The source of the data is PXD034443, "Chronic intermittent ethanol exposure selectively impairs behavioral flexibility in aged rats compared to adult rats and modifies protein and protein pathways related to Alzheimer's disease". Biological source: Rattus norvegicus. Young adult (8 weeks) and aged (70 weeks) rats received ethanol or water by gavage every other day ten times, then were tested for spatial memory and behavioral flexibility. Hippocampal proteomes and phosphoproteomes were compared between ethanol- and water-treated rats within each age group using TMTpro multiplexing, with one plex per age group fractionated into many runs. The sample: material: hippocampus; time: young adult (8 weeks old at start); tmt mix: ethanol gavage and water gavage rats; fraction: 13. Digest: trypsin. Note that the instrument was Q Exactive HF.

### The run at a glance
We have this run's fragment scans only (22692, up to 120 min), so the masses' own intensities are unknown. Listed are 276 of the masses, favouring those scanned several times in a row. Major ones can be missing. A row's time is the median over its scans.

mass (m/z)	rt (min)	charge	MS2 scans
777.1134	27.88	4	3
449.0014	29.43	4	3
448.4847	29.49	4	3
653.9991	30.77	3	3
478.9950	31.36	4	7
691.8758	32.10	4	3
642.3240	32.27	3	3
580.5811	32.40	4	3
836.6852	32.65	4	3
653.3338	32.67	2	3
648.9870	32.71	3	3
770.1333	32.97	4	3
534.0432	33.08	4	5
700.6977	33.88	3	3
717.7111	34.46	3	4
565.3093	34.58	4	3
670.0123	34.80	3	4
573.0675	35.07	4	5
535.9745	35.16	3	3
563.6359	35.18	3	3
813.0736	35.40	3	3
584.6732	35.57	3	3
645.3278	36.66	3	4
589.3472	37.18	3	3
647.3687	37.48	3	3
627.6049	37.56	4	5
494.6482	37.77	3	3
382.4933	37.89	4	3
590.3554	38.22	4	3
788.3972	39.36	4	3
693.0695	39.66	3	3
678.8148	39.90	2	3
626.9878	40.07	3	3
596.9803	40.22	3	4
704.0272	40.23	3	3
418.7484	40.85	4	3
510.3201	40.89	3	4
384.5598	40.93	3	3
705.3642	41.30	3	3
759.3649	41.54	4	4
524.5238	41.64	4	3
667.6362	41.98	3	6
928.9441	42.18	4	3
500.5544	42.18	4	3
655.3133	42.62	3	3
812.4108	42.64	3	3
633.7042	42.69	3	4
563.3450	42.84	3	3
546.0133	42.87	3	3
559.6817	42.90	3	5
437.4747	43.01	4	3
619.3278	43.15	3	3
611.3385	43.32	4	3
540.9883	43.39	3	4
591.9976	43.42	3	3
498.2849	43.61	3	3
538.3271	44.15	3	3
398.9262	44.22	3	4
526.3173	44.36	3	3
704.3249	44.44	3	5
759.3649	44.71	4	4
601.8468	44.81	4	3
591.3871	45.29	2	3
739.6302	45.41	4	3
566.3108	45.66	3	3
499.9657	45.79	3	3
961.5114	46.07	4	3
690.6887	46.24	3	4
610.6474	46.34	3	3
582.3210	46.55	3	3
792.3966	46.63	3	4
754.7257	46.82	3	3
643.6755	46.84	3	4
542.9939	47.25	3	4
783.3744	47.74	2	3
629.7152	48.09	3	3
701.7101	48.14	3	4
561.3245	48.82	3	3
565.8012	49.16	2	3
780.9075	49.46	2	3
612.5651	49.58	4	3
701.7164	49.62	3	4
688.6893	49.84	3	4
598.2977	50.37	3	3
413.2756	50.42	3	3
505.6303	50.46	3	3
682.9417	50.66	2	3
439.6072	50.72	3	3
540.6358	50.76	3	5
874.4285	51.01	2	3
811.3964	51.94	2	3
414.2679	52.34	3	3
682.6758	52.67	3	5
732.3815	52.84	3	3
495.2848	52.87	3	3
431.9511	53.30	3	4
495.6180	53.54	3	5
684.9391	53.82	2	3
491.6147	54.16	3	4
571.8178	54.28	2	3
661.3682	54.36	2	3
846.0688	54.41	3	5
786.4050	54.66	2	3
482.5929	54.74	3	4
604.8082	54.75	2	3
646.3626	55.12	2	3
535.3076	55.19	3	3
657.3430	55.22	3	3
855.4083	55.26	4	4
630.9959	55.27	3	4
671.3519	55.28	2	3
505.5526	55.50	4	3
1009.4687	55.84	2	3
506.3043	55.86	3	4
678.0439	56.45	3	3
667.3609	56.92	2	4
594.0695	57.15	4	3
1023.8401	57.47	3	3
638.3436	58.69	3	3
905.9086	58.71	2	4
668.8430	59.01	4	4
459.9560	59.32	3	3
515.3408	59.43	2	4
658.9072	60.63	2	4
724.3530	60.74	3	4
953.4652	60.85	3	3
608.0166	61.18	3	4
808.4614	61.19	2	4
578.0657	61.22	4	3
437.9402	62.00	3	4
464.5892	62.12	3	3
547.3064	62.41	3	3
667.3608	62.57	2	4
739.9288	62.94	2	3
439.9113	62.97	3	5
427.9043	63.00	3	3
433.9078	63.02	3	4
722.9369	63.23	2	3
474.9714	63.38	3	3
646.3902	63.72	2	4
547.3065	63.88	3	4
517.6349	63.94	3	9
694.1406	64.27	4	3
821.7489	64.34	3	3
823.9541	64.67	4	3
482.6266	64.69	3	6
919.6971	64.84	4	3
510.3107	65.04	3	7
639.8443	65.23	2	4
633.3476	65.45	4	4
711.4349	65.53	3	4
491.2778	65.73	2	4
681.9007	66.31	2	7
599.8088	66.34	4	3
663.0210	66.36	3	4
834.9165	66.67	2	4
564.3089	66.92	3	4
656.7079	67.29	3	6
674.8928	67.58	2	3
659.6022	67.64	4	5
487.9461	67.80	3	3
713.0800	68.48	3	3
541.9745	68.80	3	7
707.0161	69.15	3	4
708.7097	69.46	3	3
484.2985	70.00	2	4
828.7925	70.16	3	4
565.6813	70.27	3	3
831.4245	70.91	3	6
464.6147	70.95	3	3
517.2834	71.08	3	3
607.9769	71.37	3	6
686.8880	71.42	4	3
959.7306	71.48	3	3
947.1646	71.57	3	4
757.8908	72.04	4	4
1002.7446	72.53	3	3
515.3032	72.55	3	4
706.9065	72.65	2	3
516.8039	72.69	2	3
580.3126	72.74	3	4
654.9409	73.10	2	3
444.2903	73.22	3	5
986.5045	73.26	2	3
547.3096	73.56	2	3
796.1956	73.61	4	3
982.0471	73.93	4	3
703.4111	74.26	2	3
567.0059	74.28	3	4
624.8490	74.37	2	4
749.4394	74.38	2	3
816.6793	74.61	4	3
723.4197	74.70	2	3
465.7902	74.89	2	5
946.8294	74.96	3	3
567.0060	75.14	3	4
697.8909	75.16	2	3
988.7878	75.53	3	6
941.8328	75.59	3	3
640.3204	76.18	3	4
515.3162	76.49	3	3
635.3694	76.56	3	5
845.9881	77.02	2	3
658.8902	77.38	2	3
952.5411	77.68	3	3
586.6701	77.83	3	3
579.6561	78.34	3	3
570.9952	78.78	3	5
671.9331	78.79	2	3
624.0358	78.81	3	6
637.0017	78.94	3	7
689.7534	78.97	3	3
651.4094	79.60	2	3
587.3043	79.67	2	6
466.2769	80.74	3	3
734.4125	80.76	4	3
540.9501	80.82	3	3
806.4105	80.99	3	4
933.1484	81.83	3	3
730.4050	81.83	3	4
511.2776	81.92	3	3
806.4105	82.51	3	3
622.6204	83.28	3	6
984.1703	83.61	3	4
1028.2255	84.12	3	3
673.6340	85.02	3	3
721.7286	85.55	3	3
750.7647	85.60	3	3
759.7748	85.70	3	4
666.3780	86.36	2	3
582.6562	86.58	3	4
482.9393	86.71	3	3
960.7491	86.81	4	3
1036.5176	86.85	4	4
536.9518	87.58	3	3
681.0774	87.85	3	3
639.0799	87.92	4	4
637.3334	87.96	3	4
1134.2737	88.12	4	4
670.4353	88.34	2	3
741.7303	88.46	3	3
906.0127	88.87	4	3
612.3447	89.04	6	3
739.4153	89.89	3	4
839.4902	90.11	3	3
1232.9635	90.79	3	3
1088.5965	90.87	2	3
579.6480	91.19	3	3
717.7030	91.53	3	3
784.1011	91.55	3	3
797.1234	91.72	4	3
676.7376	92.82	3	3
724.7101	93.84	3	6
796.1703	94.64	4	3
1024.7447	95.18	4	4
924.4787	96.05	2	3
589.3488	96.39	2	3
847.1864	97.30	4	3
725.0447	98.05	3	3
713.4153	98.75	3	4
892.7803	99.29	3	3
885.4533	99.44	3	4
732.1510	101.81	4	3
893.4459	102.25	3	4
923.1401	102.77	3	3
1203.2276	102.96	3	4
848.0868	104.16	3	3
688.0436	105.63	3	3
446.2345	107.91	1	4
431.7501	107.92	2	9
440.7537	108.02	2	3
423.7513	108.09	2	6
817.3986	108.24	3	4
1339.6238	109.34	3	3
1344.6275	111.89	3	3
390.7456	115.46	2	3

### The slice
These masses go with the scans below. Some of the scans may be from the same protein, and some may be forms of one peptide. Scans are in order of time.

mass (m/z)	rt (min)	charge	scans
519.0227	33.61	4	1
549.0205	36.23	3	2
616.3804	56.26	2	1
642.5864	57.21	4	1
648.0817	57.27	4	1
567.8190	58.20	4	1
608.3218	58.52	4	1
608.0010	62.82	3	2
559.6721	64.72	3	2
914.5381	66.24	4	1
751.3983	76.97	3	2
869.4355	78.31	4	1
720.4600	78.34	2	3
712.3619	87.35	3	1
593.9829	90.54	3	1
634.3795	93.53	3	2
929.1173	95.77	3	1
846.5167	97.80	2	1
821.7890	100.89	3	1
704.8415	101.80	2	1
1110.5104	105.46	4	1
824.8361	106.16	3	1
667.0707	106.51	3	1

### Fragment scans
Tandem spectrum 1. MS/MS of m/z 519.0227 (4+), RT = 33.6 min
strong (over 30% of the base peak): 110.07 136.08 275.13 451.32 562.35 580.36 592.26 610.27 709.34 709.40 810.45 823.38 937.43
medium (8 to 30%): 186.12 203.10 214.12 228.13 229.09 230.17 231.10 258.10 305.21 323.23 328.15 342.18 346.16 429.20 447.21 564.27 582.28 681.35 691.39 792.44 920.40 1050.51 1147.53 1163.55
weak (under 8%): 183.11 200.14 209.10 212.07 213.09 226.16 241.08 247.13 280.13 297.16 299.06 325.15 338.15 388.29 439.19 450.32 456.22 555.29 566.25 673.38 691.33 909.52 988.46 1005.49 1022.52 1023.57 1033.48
Peptide matches:
- HHATYVNNLNVTEEK(tmtpro)	99%
Annotation: 937.43 [b8]; 451.32 [y1]; 580.36 [y2]; 610.27 [b5]; 823.38 [b7]; 709.34 [b6]; 709.40 [y3]; 136.08 [Y immonium]; 810.45 [y4]; 275.13 [b2]; 562.35 [y2-H2O]; 592.26 [b5-H2O]; 110.07 [H immonium]; 920.40 [b8-NH3]; 1050.51 [b9]; 229.09 [int. NN]; 447.21 [b4]; 429.20 [b4-H2O]; 691.39 [y3-H2O]; 681.35 [a6]; 305.21 [tag ion]; 228.13 [int. NL]; 1147.53 [b10-NH3]; 328.15 [b3-H2O]; 342.18 [int. NNL]; 203.10 [int. TE-CO]; 582.28 [a5]; 231.10 [int. TE]; 186.12 [int. VN-CO]; 214.12 [int. VN]; 346.16 [b3]; 792.44 [y4-H2O]; 213.09 [int. TE-H2O]; 226.16 [y1^2]; 200.14 [int. NL-CO]; 1033.48 [b9-NH3]; 1022.52 [a9]; 691.33 [b6-H2O]; 909.52 [y5]; 1023.57 [y6]; 209.10 [int. HA]; 456.22 [int. NNLN]; 247.13 [a2]

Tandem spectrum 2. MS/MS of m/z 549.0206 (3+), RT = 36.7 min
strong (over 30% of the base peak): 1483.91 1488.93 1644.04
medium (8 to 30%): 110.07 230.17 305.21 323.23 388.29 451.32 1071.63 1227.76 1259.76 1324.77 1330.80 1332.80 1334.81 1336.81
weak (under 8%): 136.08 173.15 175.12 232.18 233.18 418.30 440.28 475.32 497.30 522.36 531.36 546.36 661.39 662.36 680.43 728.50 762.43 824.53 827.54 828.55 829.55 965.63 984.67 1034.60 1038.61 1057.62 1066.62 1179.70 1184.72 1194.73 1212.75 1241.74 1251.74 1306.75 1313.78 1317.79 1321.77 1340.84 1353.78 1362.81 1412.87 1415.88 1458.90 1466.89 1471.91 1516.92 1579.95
Peptide matches:
- (tmtpro)-IGADTK(tmtpro)K(tmtpro)	90%
Annotation: 451.32 [y1]; 305.21 [tag ion]; 1227.76 [y6]; 661.39 [b4]; 418.30 [b1]; 984.67 [y3]; 546.36 [b3]; 1194.73 [b6]; 762.43 [b5]; 475.32 [b2]

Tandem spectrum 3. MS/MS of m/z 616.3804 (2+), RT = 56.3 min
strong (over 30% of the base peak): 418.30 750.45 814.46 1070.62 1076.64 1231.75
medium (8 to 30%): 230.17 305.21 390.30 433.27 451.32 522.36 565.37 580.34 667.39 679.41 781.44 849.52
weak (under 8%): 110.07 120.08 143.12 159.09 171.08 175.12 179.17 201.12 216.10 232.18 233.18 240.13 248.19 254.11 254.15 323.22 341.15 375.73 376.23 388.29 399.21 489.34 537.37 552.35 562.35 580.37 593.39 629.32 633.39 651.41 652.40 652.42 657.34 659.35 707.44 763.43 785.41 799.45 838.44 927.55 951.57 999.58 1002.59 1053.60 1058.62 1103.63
Peptide matches: unassigned

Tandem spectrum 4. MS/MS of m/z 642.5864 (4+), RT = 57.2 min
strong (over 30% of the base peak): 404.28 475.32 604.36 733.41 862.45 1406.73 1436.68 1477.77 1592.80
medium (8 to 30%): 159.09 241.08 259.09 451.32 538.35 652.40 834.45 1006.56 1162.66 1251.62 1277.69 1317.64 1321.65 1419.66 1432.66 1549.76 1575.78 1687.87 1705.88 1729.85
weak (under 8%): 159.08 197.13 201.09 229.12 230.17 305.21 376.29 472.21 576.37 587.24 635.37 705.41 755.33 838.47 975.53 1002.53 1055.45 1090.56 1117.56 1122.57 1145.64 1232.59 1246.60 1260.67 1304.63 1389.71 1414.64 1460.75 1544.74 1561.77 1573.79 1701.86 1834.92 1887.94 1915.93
Peptide matches:
- (tmtpro)-VAEEELDAEDRPAWNSK(tmtpro)	99%
Annotation: 1592.80 [y11]; 862.45 [b5]; 733.41 [b4]; 604.36 [b3]; 1477.77 [y10]; 475.32 [b2]; 1406.73 [y9]; 404.28 [b1]; 1277.69 [y8]; 1705.88 [y12]; 538.35 [y2]; 1575.78 [y11-NH3]; 1162.66 [y7]; 451.32 [y1]; 1006.56 [y6]; 159.09 [W immonium]; 834.45 [a5]; 1687.87 [y12-H2O]; 652.40 [y3]; 241.08 [int. EE-H2O]; 259.09 [int. EE]; 1729.85 [b13]; 1460.75 [y10-NH3]; 1701.86 [a13]; 705.41 [a4]; 376.29 [a1]; 305.21 [tag ion]; 1389.71 [y9-NH3]; 1834.92 [y13]; 229.12 [int. LD]; 576.37 [a3]; 1544.74 [b11-NH3]; 1887.94 [a14]; 1090.56 [b7]; 201.09 [int. AE]; 1260.67 [y8-NH3]; 838.47 [y4]; 1915.93 [b14]; 1561.77 [b11]; 1145.64 [y7-NH3]; 635.37 [y3-NH3]; 975.53 [b6]; 472.21 [int. AEDR]

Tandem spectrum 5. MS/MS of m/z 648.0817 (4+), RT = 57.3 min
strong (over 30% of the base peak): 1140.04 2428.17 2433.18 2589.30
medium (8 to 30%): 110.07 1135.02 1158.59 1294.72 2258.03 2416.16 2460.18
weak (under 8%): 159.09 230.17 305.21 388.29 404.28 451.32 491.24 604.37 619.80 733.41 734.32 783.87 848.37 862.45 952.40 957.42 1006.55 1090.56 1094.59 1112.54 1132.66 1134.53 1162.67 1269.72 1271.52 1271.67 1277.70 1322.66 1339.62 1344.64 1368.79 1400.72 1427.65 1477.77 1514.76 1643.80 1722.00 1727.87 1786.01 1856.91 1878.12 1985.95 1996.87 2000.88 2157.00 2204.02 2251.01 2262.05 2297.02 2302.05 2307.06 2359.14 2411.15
Peptide matches:
- (tmtpro)-VAEEELDAEDRPAWNSK(tmtpro) plus a sodium ion in place of a proton (+21.982 Da), site not determined	40%
Annotation: 2589.30 [p]; 305.21 [tag ion]; 1477.77 [y10]; 451.32 [y1]; 1985.95 [y14]; 604.37 [b3]; 1427.65 [b10]; 862.45 [b5]; 1277.70 [y8]; 1112.54 [b7]; 1162.67 [y7]; 733.41 [b4]; 1856.91 [y13]; 783.87 [b11-NH3^2]; 1727.87 [y12]; 404.28 [b1]; 159.09 [W immonium]

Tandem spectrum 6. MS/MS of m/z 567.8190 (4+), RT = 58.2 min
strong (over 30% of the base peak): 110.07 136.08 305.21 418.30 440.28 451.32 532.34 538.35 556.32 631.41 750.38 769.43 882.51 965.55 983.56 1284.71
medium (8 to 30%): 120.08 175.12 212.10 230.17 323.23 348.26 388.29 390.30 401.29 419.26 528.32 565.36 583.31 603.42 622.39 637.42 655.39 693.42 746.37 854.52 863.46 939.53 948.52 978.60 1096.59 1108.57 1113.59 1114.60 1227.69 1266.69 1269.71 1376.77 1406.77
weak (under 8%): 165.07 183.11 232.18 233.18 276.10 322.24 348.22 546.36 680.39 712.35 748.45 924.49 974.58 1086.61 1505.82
Peptide matches:
- (tmtpro)-GGHVNLTMLGAM(ox)QVSK(tmtpro) picked at isotope +1	60%
- (tmtpro)-GGHVNLTM(ox)LGAMQVSK(tmtpro) picked at isotope +1	20%
- (tmtpro)-GGHVNLTMLGAM(ox)Q(deam)VSK(tmtpro)	15%
Annotation, taking the likeliest candidate: 965.55 [b7-H2O]; 110.07 [H immonium]; 538.35 [y2]; 769.43 [b5]; 983.56 [b7]; 451.32 [y1]; 1284.71 [b10]; 556.32 [b3]; 882.51 [b6]; 305.21 [tag ion]; 1096.59 [b8-H2O]; 1114.60 [b8]; 655.39 [b4]; 528.32 [a3]; 637.42 [y3]; 419.26 [b2]; 1227.69 [b9]; 854.52 [a6]; 1266.69 [b10-H2O]; 276.10 [int. M(ox)Q]; 1086.61 [a8]; 748.45 [y4-NH3]

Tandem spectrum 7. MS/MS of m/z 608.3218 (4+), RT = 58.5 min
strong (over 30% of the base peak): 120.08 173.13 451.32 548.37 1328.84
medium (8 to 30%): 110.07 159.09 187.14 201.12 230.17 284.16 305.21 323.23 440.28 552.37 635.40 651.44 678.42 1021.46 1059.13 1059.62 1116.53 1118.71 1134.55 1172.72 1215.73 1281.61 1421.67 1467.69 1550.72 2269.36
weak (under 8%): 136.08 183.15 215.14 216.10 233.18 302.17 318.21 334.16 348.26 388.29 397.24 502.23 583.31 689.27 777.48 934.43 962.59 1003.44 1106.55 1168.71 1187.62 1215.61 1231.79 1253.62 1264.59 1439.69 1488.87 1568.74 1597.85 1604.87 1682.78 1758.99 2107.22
Peptide matches:
- FNGGGHINHSIFWTNLSPK(tmtpro)	99%
Annotation: 548.37 [y2]; 451.32 [y1]; 173.13 [int. SI-CO]; 120.08 [F immonium]; 1281.61 [b12]; 1134.55 [b11]; 1021.46 [b10]; 110.07 [H immonium]; 201.12 [int. SI]; 1116.53 [b11-H2O]; 159.09 [W immonium]; 1550.72 [b14-H2O]; 1467.69 [b13]; 635.40 [y3]; 305.21 [tag ion]; 1106.55 [a11]; 1253.62 [a12]; 1439.69 [a13]; 934.43 [b9]; 1568.74 [b14]; 502.23 [b10-H2O^2]; 1682.78 [b15]; 1264.59 [b12-NH3]; 1003.44 [b10-H2O]; 216.10 [int. TN]; 318.21 [y3^2]; 334.16 [int. FW]

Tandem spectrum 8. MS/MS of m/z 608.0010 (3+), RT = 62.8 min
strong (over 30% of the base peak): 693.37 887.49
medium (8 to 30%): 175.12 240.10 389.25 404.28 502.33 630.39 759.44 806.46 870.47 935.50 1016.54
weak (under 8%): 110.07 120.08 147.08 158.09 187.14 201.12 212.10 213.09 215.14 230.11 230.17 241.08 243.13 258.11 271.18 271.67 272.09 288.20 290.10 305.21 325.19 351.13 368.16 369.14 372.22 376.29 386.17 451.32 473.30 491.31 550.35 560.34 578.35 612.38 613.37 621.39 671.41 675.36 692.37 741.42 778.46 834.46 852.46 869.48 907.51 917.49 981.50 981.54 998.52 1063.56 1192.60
Peptide matches:
- (tmtpro)-VSSDLEQEQLTIR	99%
Annotation: 693.37 [b4]; 887.49 [y7]; 806.46 [b5]; 759.44 [y6]; 630.39 [y5]; 404.28 [b1]; 935.50 [b6]; 389.25 [y3]; 870.47 [y7-NH3]; 175.12 [y1]; 502.33 [y4]; 1016.54 [y8]; 240.10 [int. EQ-H2O]; 998.52 [y8-H2O]; 869.48 [y7-H2O]; 491.31 [b2]; 258.11 [int. EQ]; 578.35 [b3]; 613.37 [y5-NH3]; 288.20 [y2]; 560.34 [b3-H2O]; 741.42 [y6-H2O]; 778.46 [a5]; 675.36 [b4-H2O]; 612.38 [y5-H2O]; 215.14 [int. LT]; 376.29 [a1]; 907.51 [a6]; 187.14 [int. LT-CO]; 271.18 [y2-NH3]; 305.21 [tag ion]; 243.13 [int. LE]; 1192.60 [b8]; 1063.56 [b7]; 386.17 [int. QEQ]; 372.22 [y3-NH3]; 158.09 [y1-NH3]; 473.30 [b2-H2O]; 272.09 [int. SSD-H2O]; 917.49 [b6-H2O]; 230.11 [int. EQ-CO]; 368.16 [int. QEQ-H2O]; 290.10 [int. SSD]; 550.35 [a3]

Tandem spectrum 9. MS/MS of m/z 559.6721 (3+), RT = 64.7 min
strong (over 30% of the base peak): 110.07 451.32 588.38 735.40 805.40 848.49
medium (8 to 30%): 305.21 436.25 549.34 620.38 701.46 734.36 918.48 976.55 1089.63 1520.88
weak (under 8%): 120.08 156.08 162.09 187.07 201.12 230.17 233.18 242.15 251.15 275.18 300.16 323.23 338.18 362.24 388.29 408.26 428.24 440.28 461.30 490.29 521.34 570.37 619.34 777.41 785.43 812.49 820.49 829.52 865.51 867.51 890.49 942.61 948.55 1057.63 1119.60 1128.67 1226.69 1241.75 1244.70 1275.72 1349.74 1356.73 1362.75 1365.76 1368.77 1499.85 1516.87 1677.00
Peptide matches:
- (tmtpro)-MIADLQLHK(tmtpro)	99%
Annotation: 735.40 [b4]; 588.38 [y2]; 451.32 [y1]; 110.07 [H immonium]; 848.49 [b5]; 976.55 [b6]; 701.46 [y3]; 549.34 [b2]; 436.25 [b1]; 305.21 [tag ion]; 620.38 [b3]; 1089.63 [b7]; 1677.00 [p]; 812.49 [y4-NH3]; 1241.75 [y8]; 942.61 [y5]; 948.55 [a6]; 1128.67 [y7]; 570.37 [y2-H2O]; 242.15 [int. LQ]; 829.52 [y4]; 1057.63 [y6]; 820.49 [a5]; 251.15 [int. LH]; 300.16 [int. IAD]; 187.07 [int. AD]; 408.26 [a1]; 1226.69 [b8]; 521.34 [a2]

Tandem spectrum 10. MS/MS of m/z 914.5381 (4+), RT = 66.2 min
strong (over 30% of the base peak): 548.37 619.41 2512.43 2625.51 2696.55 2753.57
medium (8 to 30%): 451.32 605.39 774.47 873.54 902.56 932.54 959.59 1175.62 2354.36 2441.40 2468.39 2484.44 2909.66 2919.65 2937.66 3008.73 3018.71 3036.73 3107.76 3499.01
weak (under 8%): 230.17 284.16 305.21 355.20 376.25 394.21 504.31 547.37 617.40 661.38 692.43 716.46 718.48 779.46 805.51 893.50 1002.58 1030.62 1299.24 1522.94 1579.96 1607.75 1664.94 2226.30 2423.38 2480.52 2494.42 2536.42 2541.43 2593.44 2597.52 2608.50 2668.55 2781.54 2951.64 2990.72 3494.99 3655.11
Peptide matches: unknown

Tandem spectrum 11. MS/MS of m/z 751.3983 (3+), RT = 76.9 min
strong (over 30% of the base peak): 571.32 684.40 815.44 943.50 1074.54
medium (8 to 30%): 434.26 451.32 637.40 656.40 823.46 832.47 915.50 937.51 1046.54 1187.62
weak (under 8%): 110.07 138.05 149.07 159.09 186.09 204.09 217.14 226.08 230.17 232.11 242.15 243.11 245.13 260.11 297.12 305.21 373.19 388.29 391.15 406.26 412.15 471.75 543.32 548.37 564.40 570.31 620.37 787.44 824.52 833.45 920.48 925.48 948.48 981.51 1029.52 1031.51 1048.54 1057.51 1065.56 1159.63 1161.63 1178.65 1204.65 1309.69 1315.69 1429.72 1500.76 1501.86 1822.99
Peptide matches:
- (tmtpro)-EHIMQMLQNADWK(tmtpro)	99%
Annotation: 943.50 [b5]; 571.32 [b2]; 684.40 [b3]; 815.44 [b4]; 1074.54 [b6]; 637.40 [y2]; 451.32 [y1]; 915.50 [a5]; 937.51 [y5]; 1046.54 [a6]; 823.46 [y4]; 1187.62 [b7]; 434.26 [b1]; 656.40 [a3]; 1048.54 [y6-NH3]; 260.11 [int. MQ]; 543.32 [a2]; 1065.56 [y6]; 1315.69 [b8]; 787.44 [a4]; 305.21 [tag ion]; 110.07 [H immonium]; 1159.63 [a7]; 373.19 [int. IMQ]; 1057.51 [b6-NH3]; 1178.65 [y7]; 920.48 [y5-NH3]; 159.09 [W immonium]; 391.15 [int. MQM]; 925.48 [b5-H2O]; 242.15 [int. LQ]; 243.11 [int. QN]; 217.14 [int. IM-CO]; 620.37 [y2-NH3]; 1429.72 [b9]; 1500.76 [b10]; 186.09 [int. NA]; 1309.69 [y8]; 232.11 [int. MQ-CO]; 245.13 [int. IM]; 1161.63 [y7-NH3]; 406.26 [a1]

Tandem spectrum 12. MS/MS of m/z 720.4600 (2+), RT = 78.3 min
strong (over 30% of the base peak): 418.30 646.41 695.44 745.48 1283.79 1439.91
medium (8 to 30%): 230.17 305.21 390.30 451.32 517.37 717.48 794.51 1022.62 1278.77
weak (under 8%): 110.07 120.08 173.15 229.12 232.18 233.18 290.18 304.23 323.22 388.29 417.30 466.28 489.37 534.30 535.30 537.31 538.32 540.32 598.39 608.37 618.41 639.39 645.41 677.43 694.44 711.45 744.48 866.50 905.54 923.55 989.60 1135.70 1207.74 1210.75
Peptide matches:
- (tmtpro)-IVEVPFK(tmtpro)	99%
Annotation: 695.44 [y3]; 646.41 [b3]; 1439.91 [p]; 745.48 [b4]; 418.30 [b1]; 451.32 [y1]; 517.37 [b2]; 794.51 [y4]; 390.30 [a1]; 1022.62 [y6]; 305.21 [tag ion]; 717.48 [a4]; 923.55 [y5]; 598.39 [y2]; 618.41 [a3]; 989.60 [b6]; 120.08 [F immonium]; 229.12 [int. VE]; 489.37 [a2]; 905.54 [y5-H2O]; 711.45 [p-H2O^2]; 677.43 [y3-H2O]

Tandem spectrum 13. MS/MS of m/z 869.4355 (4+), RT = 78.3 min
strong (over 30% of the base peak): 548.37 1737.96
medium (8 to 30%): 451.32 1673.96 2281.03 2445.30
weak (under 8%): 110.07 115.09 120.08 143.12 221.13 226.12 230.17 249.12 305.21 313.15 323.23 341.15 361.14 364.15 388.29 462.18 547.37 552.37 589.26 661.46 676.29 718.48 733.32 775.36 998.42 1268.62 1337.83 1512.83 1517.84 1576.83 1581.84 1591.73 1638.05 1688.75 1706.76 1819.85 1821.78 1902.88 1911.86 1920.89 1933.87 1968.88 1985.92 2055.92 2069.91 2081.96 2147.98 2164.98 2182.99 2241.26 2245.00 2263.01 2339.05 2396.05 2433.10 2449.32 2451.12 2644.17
Peptide matches:
- TFDPQSGPQNSSDILEHTDITTGSDLGIPK(tmtpro)	90%
Annotation: 548.37 [y2]; 451.32 [y1]; 226.12 [int. PQ]; 221.13 [a2]; 364.15 [b3]; 305.21 [tag ion]; 733.32 [b7]; 718.48 [y4]; 313.15 [int. PQS]; 676.29 [b6]; 2182.99 [b20]; 2069.91 [b19]; 2644.17 [b25]; 2164.98 [b20-H2O]; 589.26 [b5]; 249.12 [b2]; 361.14 [int. TGSD]; 120.08 [F immonium]; 341.15 [int. DPQ]; 110.07 [H immonium]; 661.46 [y3]

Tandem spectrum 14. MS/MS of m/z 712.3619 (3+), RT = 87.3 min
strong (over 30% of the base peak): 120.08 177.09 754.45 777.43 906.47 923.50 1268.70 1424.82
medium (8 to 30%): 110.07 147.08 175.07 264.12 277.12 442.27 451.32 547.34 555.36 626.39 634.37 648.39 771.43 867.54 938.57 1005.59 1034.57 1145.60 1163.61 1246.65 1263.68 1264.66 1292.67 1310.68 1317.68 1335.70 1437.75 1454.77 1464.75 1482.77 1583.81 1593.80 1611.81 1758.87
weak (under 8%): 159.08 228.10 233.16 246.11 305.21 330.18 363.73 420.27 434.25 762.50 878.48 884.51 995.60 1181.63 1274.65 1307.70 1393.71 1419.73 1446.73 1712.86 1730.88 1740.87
Peptide matches:
- ELTEEK(tmtpro)ETAFEFLSSA	99%
Annotation: 120.08 [F immonium]; 177.09 [y2]; 1163.61 [b7]; 1611.81 [b11]; 1335.70 [b9]; 1145.60 [b7-H2O]; 1464.75 [b10-H2O]; 1034.57 [b6]; 1264.66 [b8]; 1482.77 [b10]; 1246.65 [b8-H2O]; 1317.68 [b9-H2O]; 1593.80 [b11-H2O]; 1758.87 [b12]; 1454.77 [a10]; 264.12 [y3]; 1583.81 [a11]; 159.08 [y2-H2O]; 246.11 [y3-H2O]; 1730.88 [a12]; 1307.70 [a9]; 1740.87 [b12-H2O]; 305.21 [tag ion]

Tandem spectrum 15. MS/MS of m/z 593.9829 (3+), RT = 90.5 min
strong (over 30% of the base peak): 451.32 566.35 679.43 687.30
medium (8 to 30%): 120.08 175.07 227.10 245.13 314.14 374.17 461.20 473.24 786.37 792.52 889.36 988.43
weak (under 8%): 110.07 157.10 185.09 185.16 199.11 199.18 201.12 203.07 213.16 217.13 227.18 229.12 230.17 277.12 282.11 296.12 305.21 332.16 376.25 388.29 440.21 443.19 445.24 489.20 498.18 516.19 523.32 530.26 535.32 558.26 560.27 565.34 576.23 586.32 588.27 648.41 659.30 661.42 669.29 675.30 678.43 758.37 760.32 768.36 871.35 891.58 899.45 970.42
Peptide matches:
- DSPESPFEVIIDK(tmtpro)	99%
Annotation: 566.35 [y2]; 679.43 [y3]; 451.32 [y1]; 687.30 [int. PESPFE]; 374.17 [int. PFE]; 473.24 [int. PFEV]; 792.52 [y4]; 175.07 [a2]; 314.14 [int. SPE]; 889.36 [b8]; 120.08 [F immonium]; 988.43 [b9]; 245.13 [int. PF]; 461.20 [int. ESPF]; 227.10 [int. PE]; 199.18 [int. II-CO]; 217.13 [int. PF-CO]; 871.35 [b8-H2O]; 305.21 [tag ion]; 203.07 [b2]; 558.26 [int. PESPF]; 970.42 [b9-H2O]; 296.12 [int. SPE-H2O]; 229.12 [int. EV]; 516.19 [b5]; 586.32 [int. PFEVI]; 498.18 [b5-H2O]; 760.32 [b7]; 891.58 [y5]; 201.12 [int. EV-CO]; 282.11 [b3-H2O]; 185.16 [int. VI-CO]; 199.11 [int. PE-CO]; 185.09 [int. SP]; 277.12 [int. FE]; 661.42 [y3-H2O]; 332.16 [int. SPF]; 227.18 [int. II]; 213.16 [int. VI]; 157.10 [int. SP-CO]

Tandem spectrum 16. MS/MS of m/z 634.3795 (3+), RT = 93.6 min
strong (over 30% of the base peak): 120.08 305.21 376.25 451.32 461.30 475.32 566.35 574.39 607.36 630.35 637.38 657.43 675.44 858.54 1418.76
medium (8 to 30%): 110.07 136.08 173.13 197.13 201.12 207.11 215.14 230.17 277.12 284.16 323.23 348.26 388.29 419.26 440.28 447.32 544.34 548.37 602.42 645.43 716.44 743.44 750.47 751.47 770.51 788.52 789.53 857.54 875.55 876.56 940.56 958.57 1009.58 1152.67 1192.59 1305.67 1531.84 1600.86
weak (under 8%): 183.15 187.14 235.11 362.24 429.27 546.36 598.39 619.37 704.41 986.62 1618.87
Peptide matches:
- (tmtpro)-GVLTLSFELADK(tmtpro)	99%
Annotation: 451.32 [y1]; 120.08 [F immonium]; 566.35 [y2]; 637.38 [y3]; 675.44 [b4]; 574.39 [b3]; 657.43 [b4-H2O]; 305.21 [tag ion]; 461.30 [b2]; 857.54 [b6-H2O]; 770.51 [b5-H2O]; 788.52 [b5]; 750.47 [y4]; 875.55 [b6]; 362.24 [b1]; 619.37 [y3-H2O]

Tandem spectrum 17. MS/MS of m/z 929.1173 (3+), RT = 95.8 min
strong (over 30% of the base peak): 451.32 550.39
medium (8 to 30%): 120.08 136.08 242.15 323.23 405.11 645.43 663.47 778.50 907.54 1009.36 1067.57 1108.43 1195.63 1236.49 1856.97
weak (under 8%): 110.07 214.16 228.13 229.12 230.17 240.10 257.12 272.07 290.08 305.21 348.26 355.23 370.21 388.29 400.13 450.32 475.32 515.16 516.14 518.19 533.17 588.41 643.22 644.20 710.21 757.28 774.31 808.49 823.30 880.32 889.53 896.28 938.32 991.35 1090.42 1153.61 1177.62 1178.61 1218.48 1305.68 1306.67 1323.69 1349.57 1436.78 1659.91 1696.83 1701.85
Peptide matches:
- LDSC(cam)SMEDAVQILQQC(cam)EDLVK(tmtpro)	99%
Annotation: 451.32 [y1]; 550.39 [y2]; 778.50 [y4]; 1067.57 [y6]; 663.47 [y3]; 907.54 [y5]; 1009.36 [b9]; 1195.63 [y7]; 405.11 [int. C(cam)ED]; 1108.43 [b10]; 1236.49 [b11]; 242.15 [int. QI]; 938.32 [b8]; 1305.68 [y8-H2O]; 1177.62 [y7-H2O]; 1323.69 [y8]; 1178.61 [y7-NH3]; 991.35 [b9-H2O]; 305.21 [tag ion]; 1306.67 [y8-NH3]; 272.07 [int. C(cam)E-H2O]; 257.12 [int. QQ]; 1349.57 [b12]; 228.13 [int. VQ]; 229.12 [b2]; 1090.42 [b10-H2O]; 290.08 [int. C(cam)E]; 1436.78 [y9]; 370.21 [int. LQQ]; 823.30 [b7]; 533.17 [int. QC(cam)ED]; 355.23 [int. QIL]; 518.19 [int. C(cam)EDL]; 214.16 [int. QI-CO]; 1218.48 [b11-H2O]; 889.53 [y5-H2O]; 1659.91 [y11-H2O]

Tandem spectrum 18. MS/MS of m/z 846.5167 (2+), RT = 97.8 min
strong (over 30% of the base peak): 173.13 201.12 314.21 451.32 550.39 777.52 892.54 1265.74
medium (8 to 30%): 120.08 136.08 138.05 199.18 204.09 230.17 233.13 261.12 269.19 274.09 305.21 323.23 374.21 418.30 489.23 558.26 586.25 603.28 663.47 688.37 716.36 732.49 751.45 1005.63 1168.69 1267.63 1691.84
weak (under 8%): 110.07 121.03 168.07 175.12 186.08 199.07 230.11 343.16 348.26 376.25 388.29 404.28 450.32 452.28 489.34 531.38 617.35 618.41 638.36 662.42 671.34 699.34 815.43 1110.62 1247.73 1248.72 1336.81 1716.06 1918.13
Peptide matches:
- SLLIPYLDNLVK(tmtpro)	99%
Annotation: 1265.74 [y8]; 201.12 [b2]; 451.32 [y1]; 314.21 [b3]; 550.39 [y2]; 173.13 [a2]; 777.52 [y4]; 892.54 [y5]; 1005.63 [y6]; 261.12 [int. PY]; 233.13 [int. PY-CO]; 489.23 [int. PYLD]; 663.47 [y3]; 716.36 [int. PYLDNL]; 136.08 [Y immonium]; 305.21 [tag ion]; 374.21 [int. IPY]; 603.28 [int. PYLDN]; 1168.69 [y7]; 1248.72 [y8-NH3]; 343.16 [int. LDN]; 1247.73 [y8-H2O]

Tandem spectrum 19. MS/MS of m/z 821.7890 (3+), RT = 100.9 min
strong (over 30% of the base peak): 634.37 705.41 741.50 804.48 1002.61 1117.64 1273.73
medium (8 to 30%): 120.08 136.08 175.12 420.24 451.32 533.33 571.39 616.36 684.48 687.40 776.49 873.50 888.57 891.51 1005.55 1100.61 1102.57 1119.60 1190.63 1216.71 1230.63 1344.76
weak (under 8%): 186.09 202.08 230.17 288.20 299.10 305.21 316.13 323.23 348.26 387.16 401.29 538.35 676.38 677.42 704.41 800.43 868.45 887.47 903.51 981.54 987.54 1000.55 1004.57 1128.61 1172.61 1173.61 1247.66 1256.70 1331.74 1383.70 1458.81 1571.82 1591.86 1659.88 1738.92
Peptide matches:
- (tmtpro)-DLTAVSNNAGVDNFGLGLLLR	99%
Annotation: 705.41 [b4]; 1273.73 [y12]; 804.48 [b5]; 1117.64 [y10]; 741.50 [y7]; 1002.61 [y9]; 634.37 [b3]; 687.40 [b4-H2O]; 891.51 [b6]; 1190.63 [b9]; 888.57 [y8]; 120.08 [F immonium]; 1344.76 [y13]; 571.39 [y5]; 616.36 [b3-H2O]; 1216.71 [y11]; 175.12 [y1]; 873.50 [b6-H2O]; 1119.60 [b8]; 1230.63 [b10-NH3]; 420.24 [b1]; 1005.55 [b7]; 533.33 [b2]; 1102.57 [b8-NH3]; 1100.61 [y10-NH3]; 776.49 [a5]; 684.48 [y6]; 401.29 [y3]; 1173.61 [b9-NH3]; 288.20 [y2]; 1256.70 [y12-NH3]; 1458.81 [y14]; 202.08 [int. SN]; 1247.66 [b10]; 987.54 [b7-H2O]; 677.42 [a4]; 305.21 [tag ion]; 316.13 [int. SNN]; 1659.88 [y16]; 186.09 [int. NA]; 387.16 [int. SNNA]; 1172.61 [b9-H2O]

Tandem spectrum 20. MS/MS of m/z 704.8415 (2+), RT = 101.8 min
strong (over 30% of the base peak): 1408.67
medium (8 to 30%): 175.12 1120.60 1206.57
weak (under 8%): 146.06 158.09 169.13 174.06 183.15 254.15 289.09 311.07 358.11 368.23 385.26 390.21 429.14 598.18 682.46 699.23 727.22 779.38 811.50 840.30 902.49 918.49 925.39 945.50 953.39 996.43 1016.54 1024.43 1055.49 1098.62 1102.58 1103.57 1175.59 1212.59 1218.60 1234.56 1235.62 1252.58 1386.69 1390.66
Peptide matches: not identified

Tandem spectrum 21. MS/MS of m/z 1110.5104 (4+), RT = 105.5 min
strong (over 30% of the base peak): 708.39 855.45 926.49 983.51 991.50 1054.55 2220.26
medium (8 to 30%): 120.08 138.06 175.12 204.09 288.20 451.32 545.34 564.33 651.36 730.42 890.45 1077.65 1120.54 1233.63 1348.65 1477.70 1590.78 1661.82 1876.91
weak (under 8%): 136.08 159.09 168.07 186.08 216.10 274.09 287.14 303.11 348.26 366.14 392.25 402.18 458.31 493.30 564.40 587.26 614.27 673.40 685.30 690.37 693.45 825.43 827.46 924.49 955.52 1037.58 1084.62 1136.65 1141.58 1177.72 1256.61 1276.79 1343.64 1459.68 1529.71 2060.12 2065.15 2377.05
Peptide matches:
- (tmtpro)-STASGFAGASDSADAEQEENFWSQALEDLETC(cam)GQSGILR	99%
Annotation: 926.49 [b7]; 855.45 [b6]; 991.50 [y9]; 983.51 [b8]; 708.39 [b5]; 1054.55 [b9]; 1120.54 [y10]; 120.08 [F immonium]; 1348.65 [y12]; 1477.70 [y13]; 730.42 [y7]; 890.45 [y8]; 1233.63 [y11]; 545.34 [y5]; 1590.78 [y14]; 1661.82 [y15]; 564.33 [b3]; 175.12 [y1]; 288.20 [y2]; 651.36 [b4]; 1876.91 [y17]; 159.09 [W immonium]; 1256.61 [b11]; 690.37 [b5-H2O]; 458.31 [y4]; 1343.64 [b12]; 1141.58 [b10]; 1529.71 [b14]; 827.46 [a6]; 673.40 [y6]; 2377.05 [b21]; 955.52 [a8]; 392.25 [b1]; 1459.68 [y13-H2O]; 402.18 [int. WSQ]; 216.10 [int. SQ]; 287.14 [int. SQA]; 493.30 [b2]

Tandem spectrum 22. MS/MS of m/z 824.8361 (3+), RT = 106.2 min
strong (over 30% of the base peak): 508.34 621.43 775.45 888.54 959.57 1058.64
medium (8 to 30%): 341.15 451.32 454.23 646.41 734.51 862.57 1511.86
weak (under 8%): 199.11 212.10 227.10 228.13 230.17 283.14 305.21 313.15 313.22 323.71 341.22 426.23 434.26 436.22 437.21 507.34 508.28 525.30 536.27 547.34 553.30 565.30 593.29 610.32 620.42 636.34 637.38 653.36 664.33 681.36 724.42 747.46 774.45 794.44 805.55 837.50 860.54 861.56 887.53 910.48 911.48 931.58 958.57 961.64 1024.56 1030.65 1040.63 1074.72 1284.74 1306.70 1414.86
Peptide matches:
- (tmtpro)-ELVEIAVPENLVGAILGK(tmtpro)	99%
Annotation: 1058.64 [b7]; 959.57 [b6]; 508.34 [y2]; 775.45 [b4]; 621.43 [y3]; 888.54 [b5]; 341.15 [int. PEN]; 1511.86 [b11]; 862.57 [y6]; 454.23 [int. PENL]; 734.51 [y4]; 646.41 [b3]; 451.32 [y1]; 961.64 [y7]; 553.30 [int. PENLV]; 227.10 [int. PE]; 547.34 [b2]; 805.55 [y5]; 1030.65 [a7]; 1414.86 [y11]; 610.32 [int. PENLVG]; 434.26 [b1]; 228.13 [int. NL]; 305.21 [tag ion]; 1040.63 [b7-H2O]; 199.11 [int. PE-CO]; 1284.74 [b9]; 860.54 [a5]; 341.22 [int. LVGA]; 931.58 [a6]; 1074.72 [y8]

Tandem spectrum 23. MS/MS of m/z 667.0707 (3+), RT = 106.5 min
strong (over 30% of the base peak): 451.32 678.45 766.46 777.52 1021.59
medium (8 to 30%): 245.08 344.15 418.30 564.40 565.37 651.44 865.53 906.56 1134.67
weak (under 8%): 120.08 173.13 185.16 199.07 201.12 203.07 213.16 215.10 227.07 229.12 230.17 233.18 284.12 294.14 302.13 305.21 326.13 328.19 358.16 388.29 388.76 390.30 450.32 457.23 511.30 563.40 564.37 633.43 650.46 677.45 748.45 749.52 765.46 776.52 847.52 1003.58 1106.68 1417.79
Peptide matches:
- (tmtpro)-LFLVEDLVDSLK(tmtpro)	99%
Annotation: 1021.59 [b6]; 678.45 [b3]; 451.32 [y1]; 777.52 [b4]; 766.46 [y4]; 565.37 [b2]; 651.44 [y3]; 564.40 [y2]; 906.56 [b5]; 1134.67 [b7]; 344.15 [int. VED]; 865.53 [y5]; 418.30 [b1]; 245.08 [int. ED]; 229.12 [int. VE]; 748.45 [y4-H2O]; 201.12 [int. SL]; 227.07 [int. ED-H2O]; 305.21 [tag ion]; 457.23 [int. LVED]; 650.46 [a3]; 215.10 [int. VD]; 1106.68 [a7]; 284.12 [int. VDS-H2O]; 213.16 [int. LV]; 847.52 [y5-H2O]; 328.19 [int. DLV]; 173.13 [int. SL-CO]; 185.16 [int. LV-CO]; 390.30 [a1]; 749.52 [a4]; 1003.58 [b6-H2O]; 1417.79 [b10-H2O]; 633.43 [y3-H2O]; 120.08 [F immonium]; 326.13 [int. VED-H2O]; 203.07 [int. DS]; 358.16 [int. EDL]; 302.13 [int. VDS]

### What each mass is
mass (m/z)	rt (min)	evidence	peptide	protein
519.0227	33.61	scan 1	HHATYVNNLNVTEEK(tmtpro)	Sod2
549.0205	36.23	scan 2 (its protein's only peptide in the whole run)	(tmtpro)-IGADTK(tmtpro)K(tmtpro)	Idi1 (rests on one peptide)
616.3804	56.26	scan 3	no label	-
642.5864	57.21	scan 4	(tmtpro)-VAEEELDAEDRPAWNSK(tmtpro)	Slc6a17
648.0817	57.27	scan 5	(tmtpro)-VAEEELDAEDRPAWNSK(tmtpro), carrying a sodium ion in place of a proton (+21.982 Da) at an undetermined site (only a guess)	Slc6a17, if the peptide is right
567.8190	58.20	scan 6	(tmtpro)-GGHVNLTMLGAM(ox)QVSK(tmtpro) picked at isotope +1 (modification uncertain)	Oxct1
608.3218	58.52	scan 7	FNGGGHINHSIFWTNLSPK(tmtpro)	Sod2
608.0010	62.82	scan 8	(tmtpro)-VSSDLEQEQLTIR	Rtn3
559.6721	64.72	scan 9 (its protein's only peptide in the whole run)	(tmtpro)-MIADLQLHK(tmtpro)	Pank1 (rests on one peptide)
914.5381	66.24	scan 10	no label	-
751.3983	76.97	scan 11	(tmtpro)-EHIMQMLQNADWK(tmtpro)	Ipo5
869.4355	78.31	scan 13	TFDPQSGPQNSSDILEHTDITTGSDLGIPK(tmtpro)	Rtn3
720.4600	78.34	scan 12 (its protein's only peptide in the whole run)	(tmtpro)-IVEVPFK(tmtpro)	Gmpr2 (rests on one peptide)
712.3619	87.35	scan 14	ELTEEK(tmtpro)ETAFEFLSSA	Mdh1
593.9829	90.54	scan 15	DSPESPFEVIIDK(tmtpro)	Rtn3
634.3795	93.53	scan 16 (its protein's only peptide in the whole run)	(tmtpro)-GVLTLSFELADK(tmtpro)	Pgm2 (rests on one peptide)
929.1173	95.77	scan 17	LDSC(cam)SMEDAVQILQQC(cam)EDLVK(tmtpro)	Grip1
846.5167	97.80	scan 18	SLLIPYLDNLVK(tmtpro)	Ipo5
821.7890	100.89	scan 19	(tmtpro)-DLTAVSNNAGVDNFGLGLLLR	Oxct1
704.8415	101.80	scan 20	no label	-
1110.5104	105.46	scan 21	(tmtpro)-STASGFAGASDSADAEQEENFWSQALEDLETC(cam)GQSGILR	Grip1
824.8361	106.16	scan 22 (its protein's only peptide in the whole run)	(tmtpro)-ELVEIAVPENLVGAILGK(tmtpro)	Nova2 (rests on one peptide)
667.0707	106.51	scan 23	(tmtpro)-LFLVEDLVDSLK(tmtpro)	Rtn3

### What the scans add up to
- Scans 1 and 7: 2 peptides of Superoxide dismutase [Mn], mitochondrial (Sod2, P07895). These scans cover residues 54-68 and 90-108 of its 222 residues.
- Scans 6 and 19: 2 peptides of Succinyl-CoA:3-ketoacid coenzyme A transferase 1, mitochondrial (Oxct1, B2GV06). These scans cover residues 84-104 and 391-406 of its 520 residues.
- Scans 8, 13, 15 and 23: 4 peptides of Reticulon-3 (Rtn3, Q6RJR6). These scans cover residues 208-220, 651-663, 687-716 and 856-867 of its 940 residues.
- Scans 11 and 18: 2 peptides of Importin 5 (Ipo5, A0ABK0LAL4). These scans cover residues 506-518 and 621-632 of its 1242 residues.
- Scans 17 and 21: 2 peptides of Glutamate receptor-interacting protein 1 (Grip1, P97879). These scans cover residues 630-650 and 869-907 of its 1112 residues.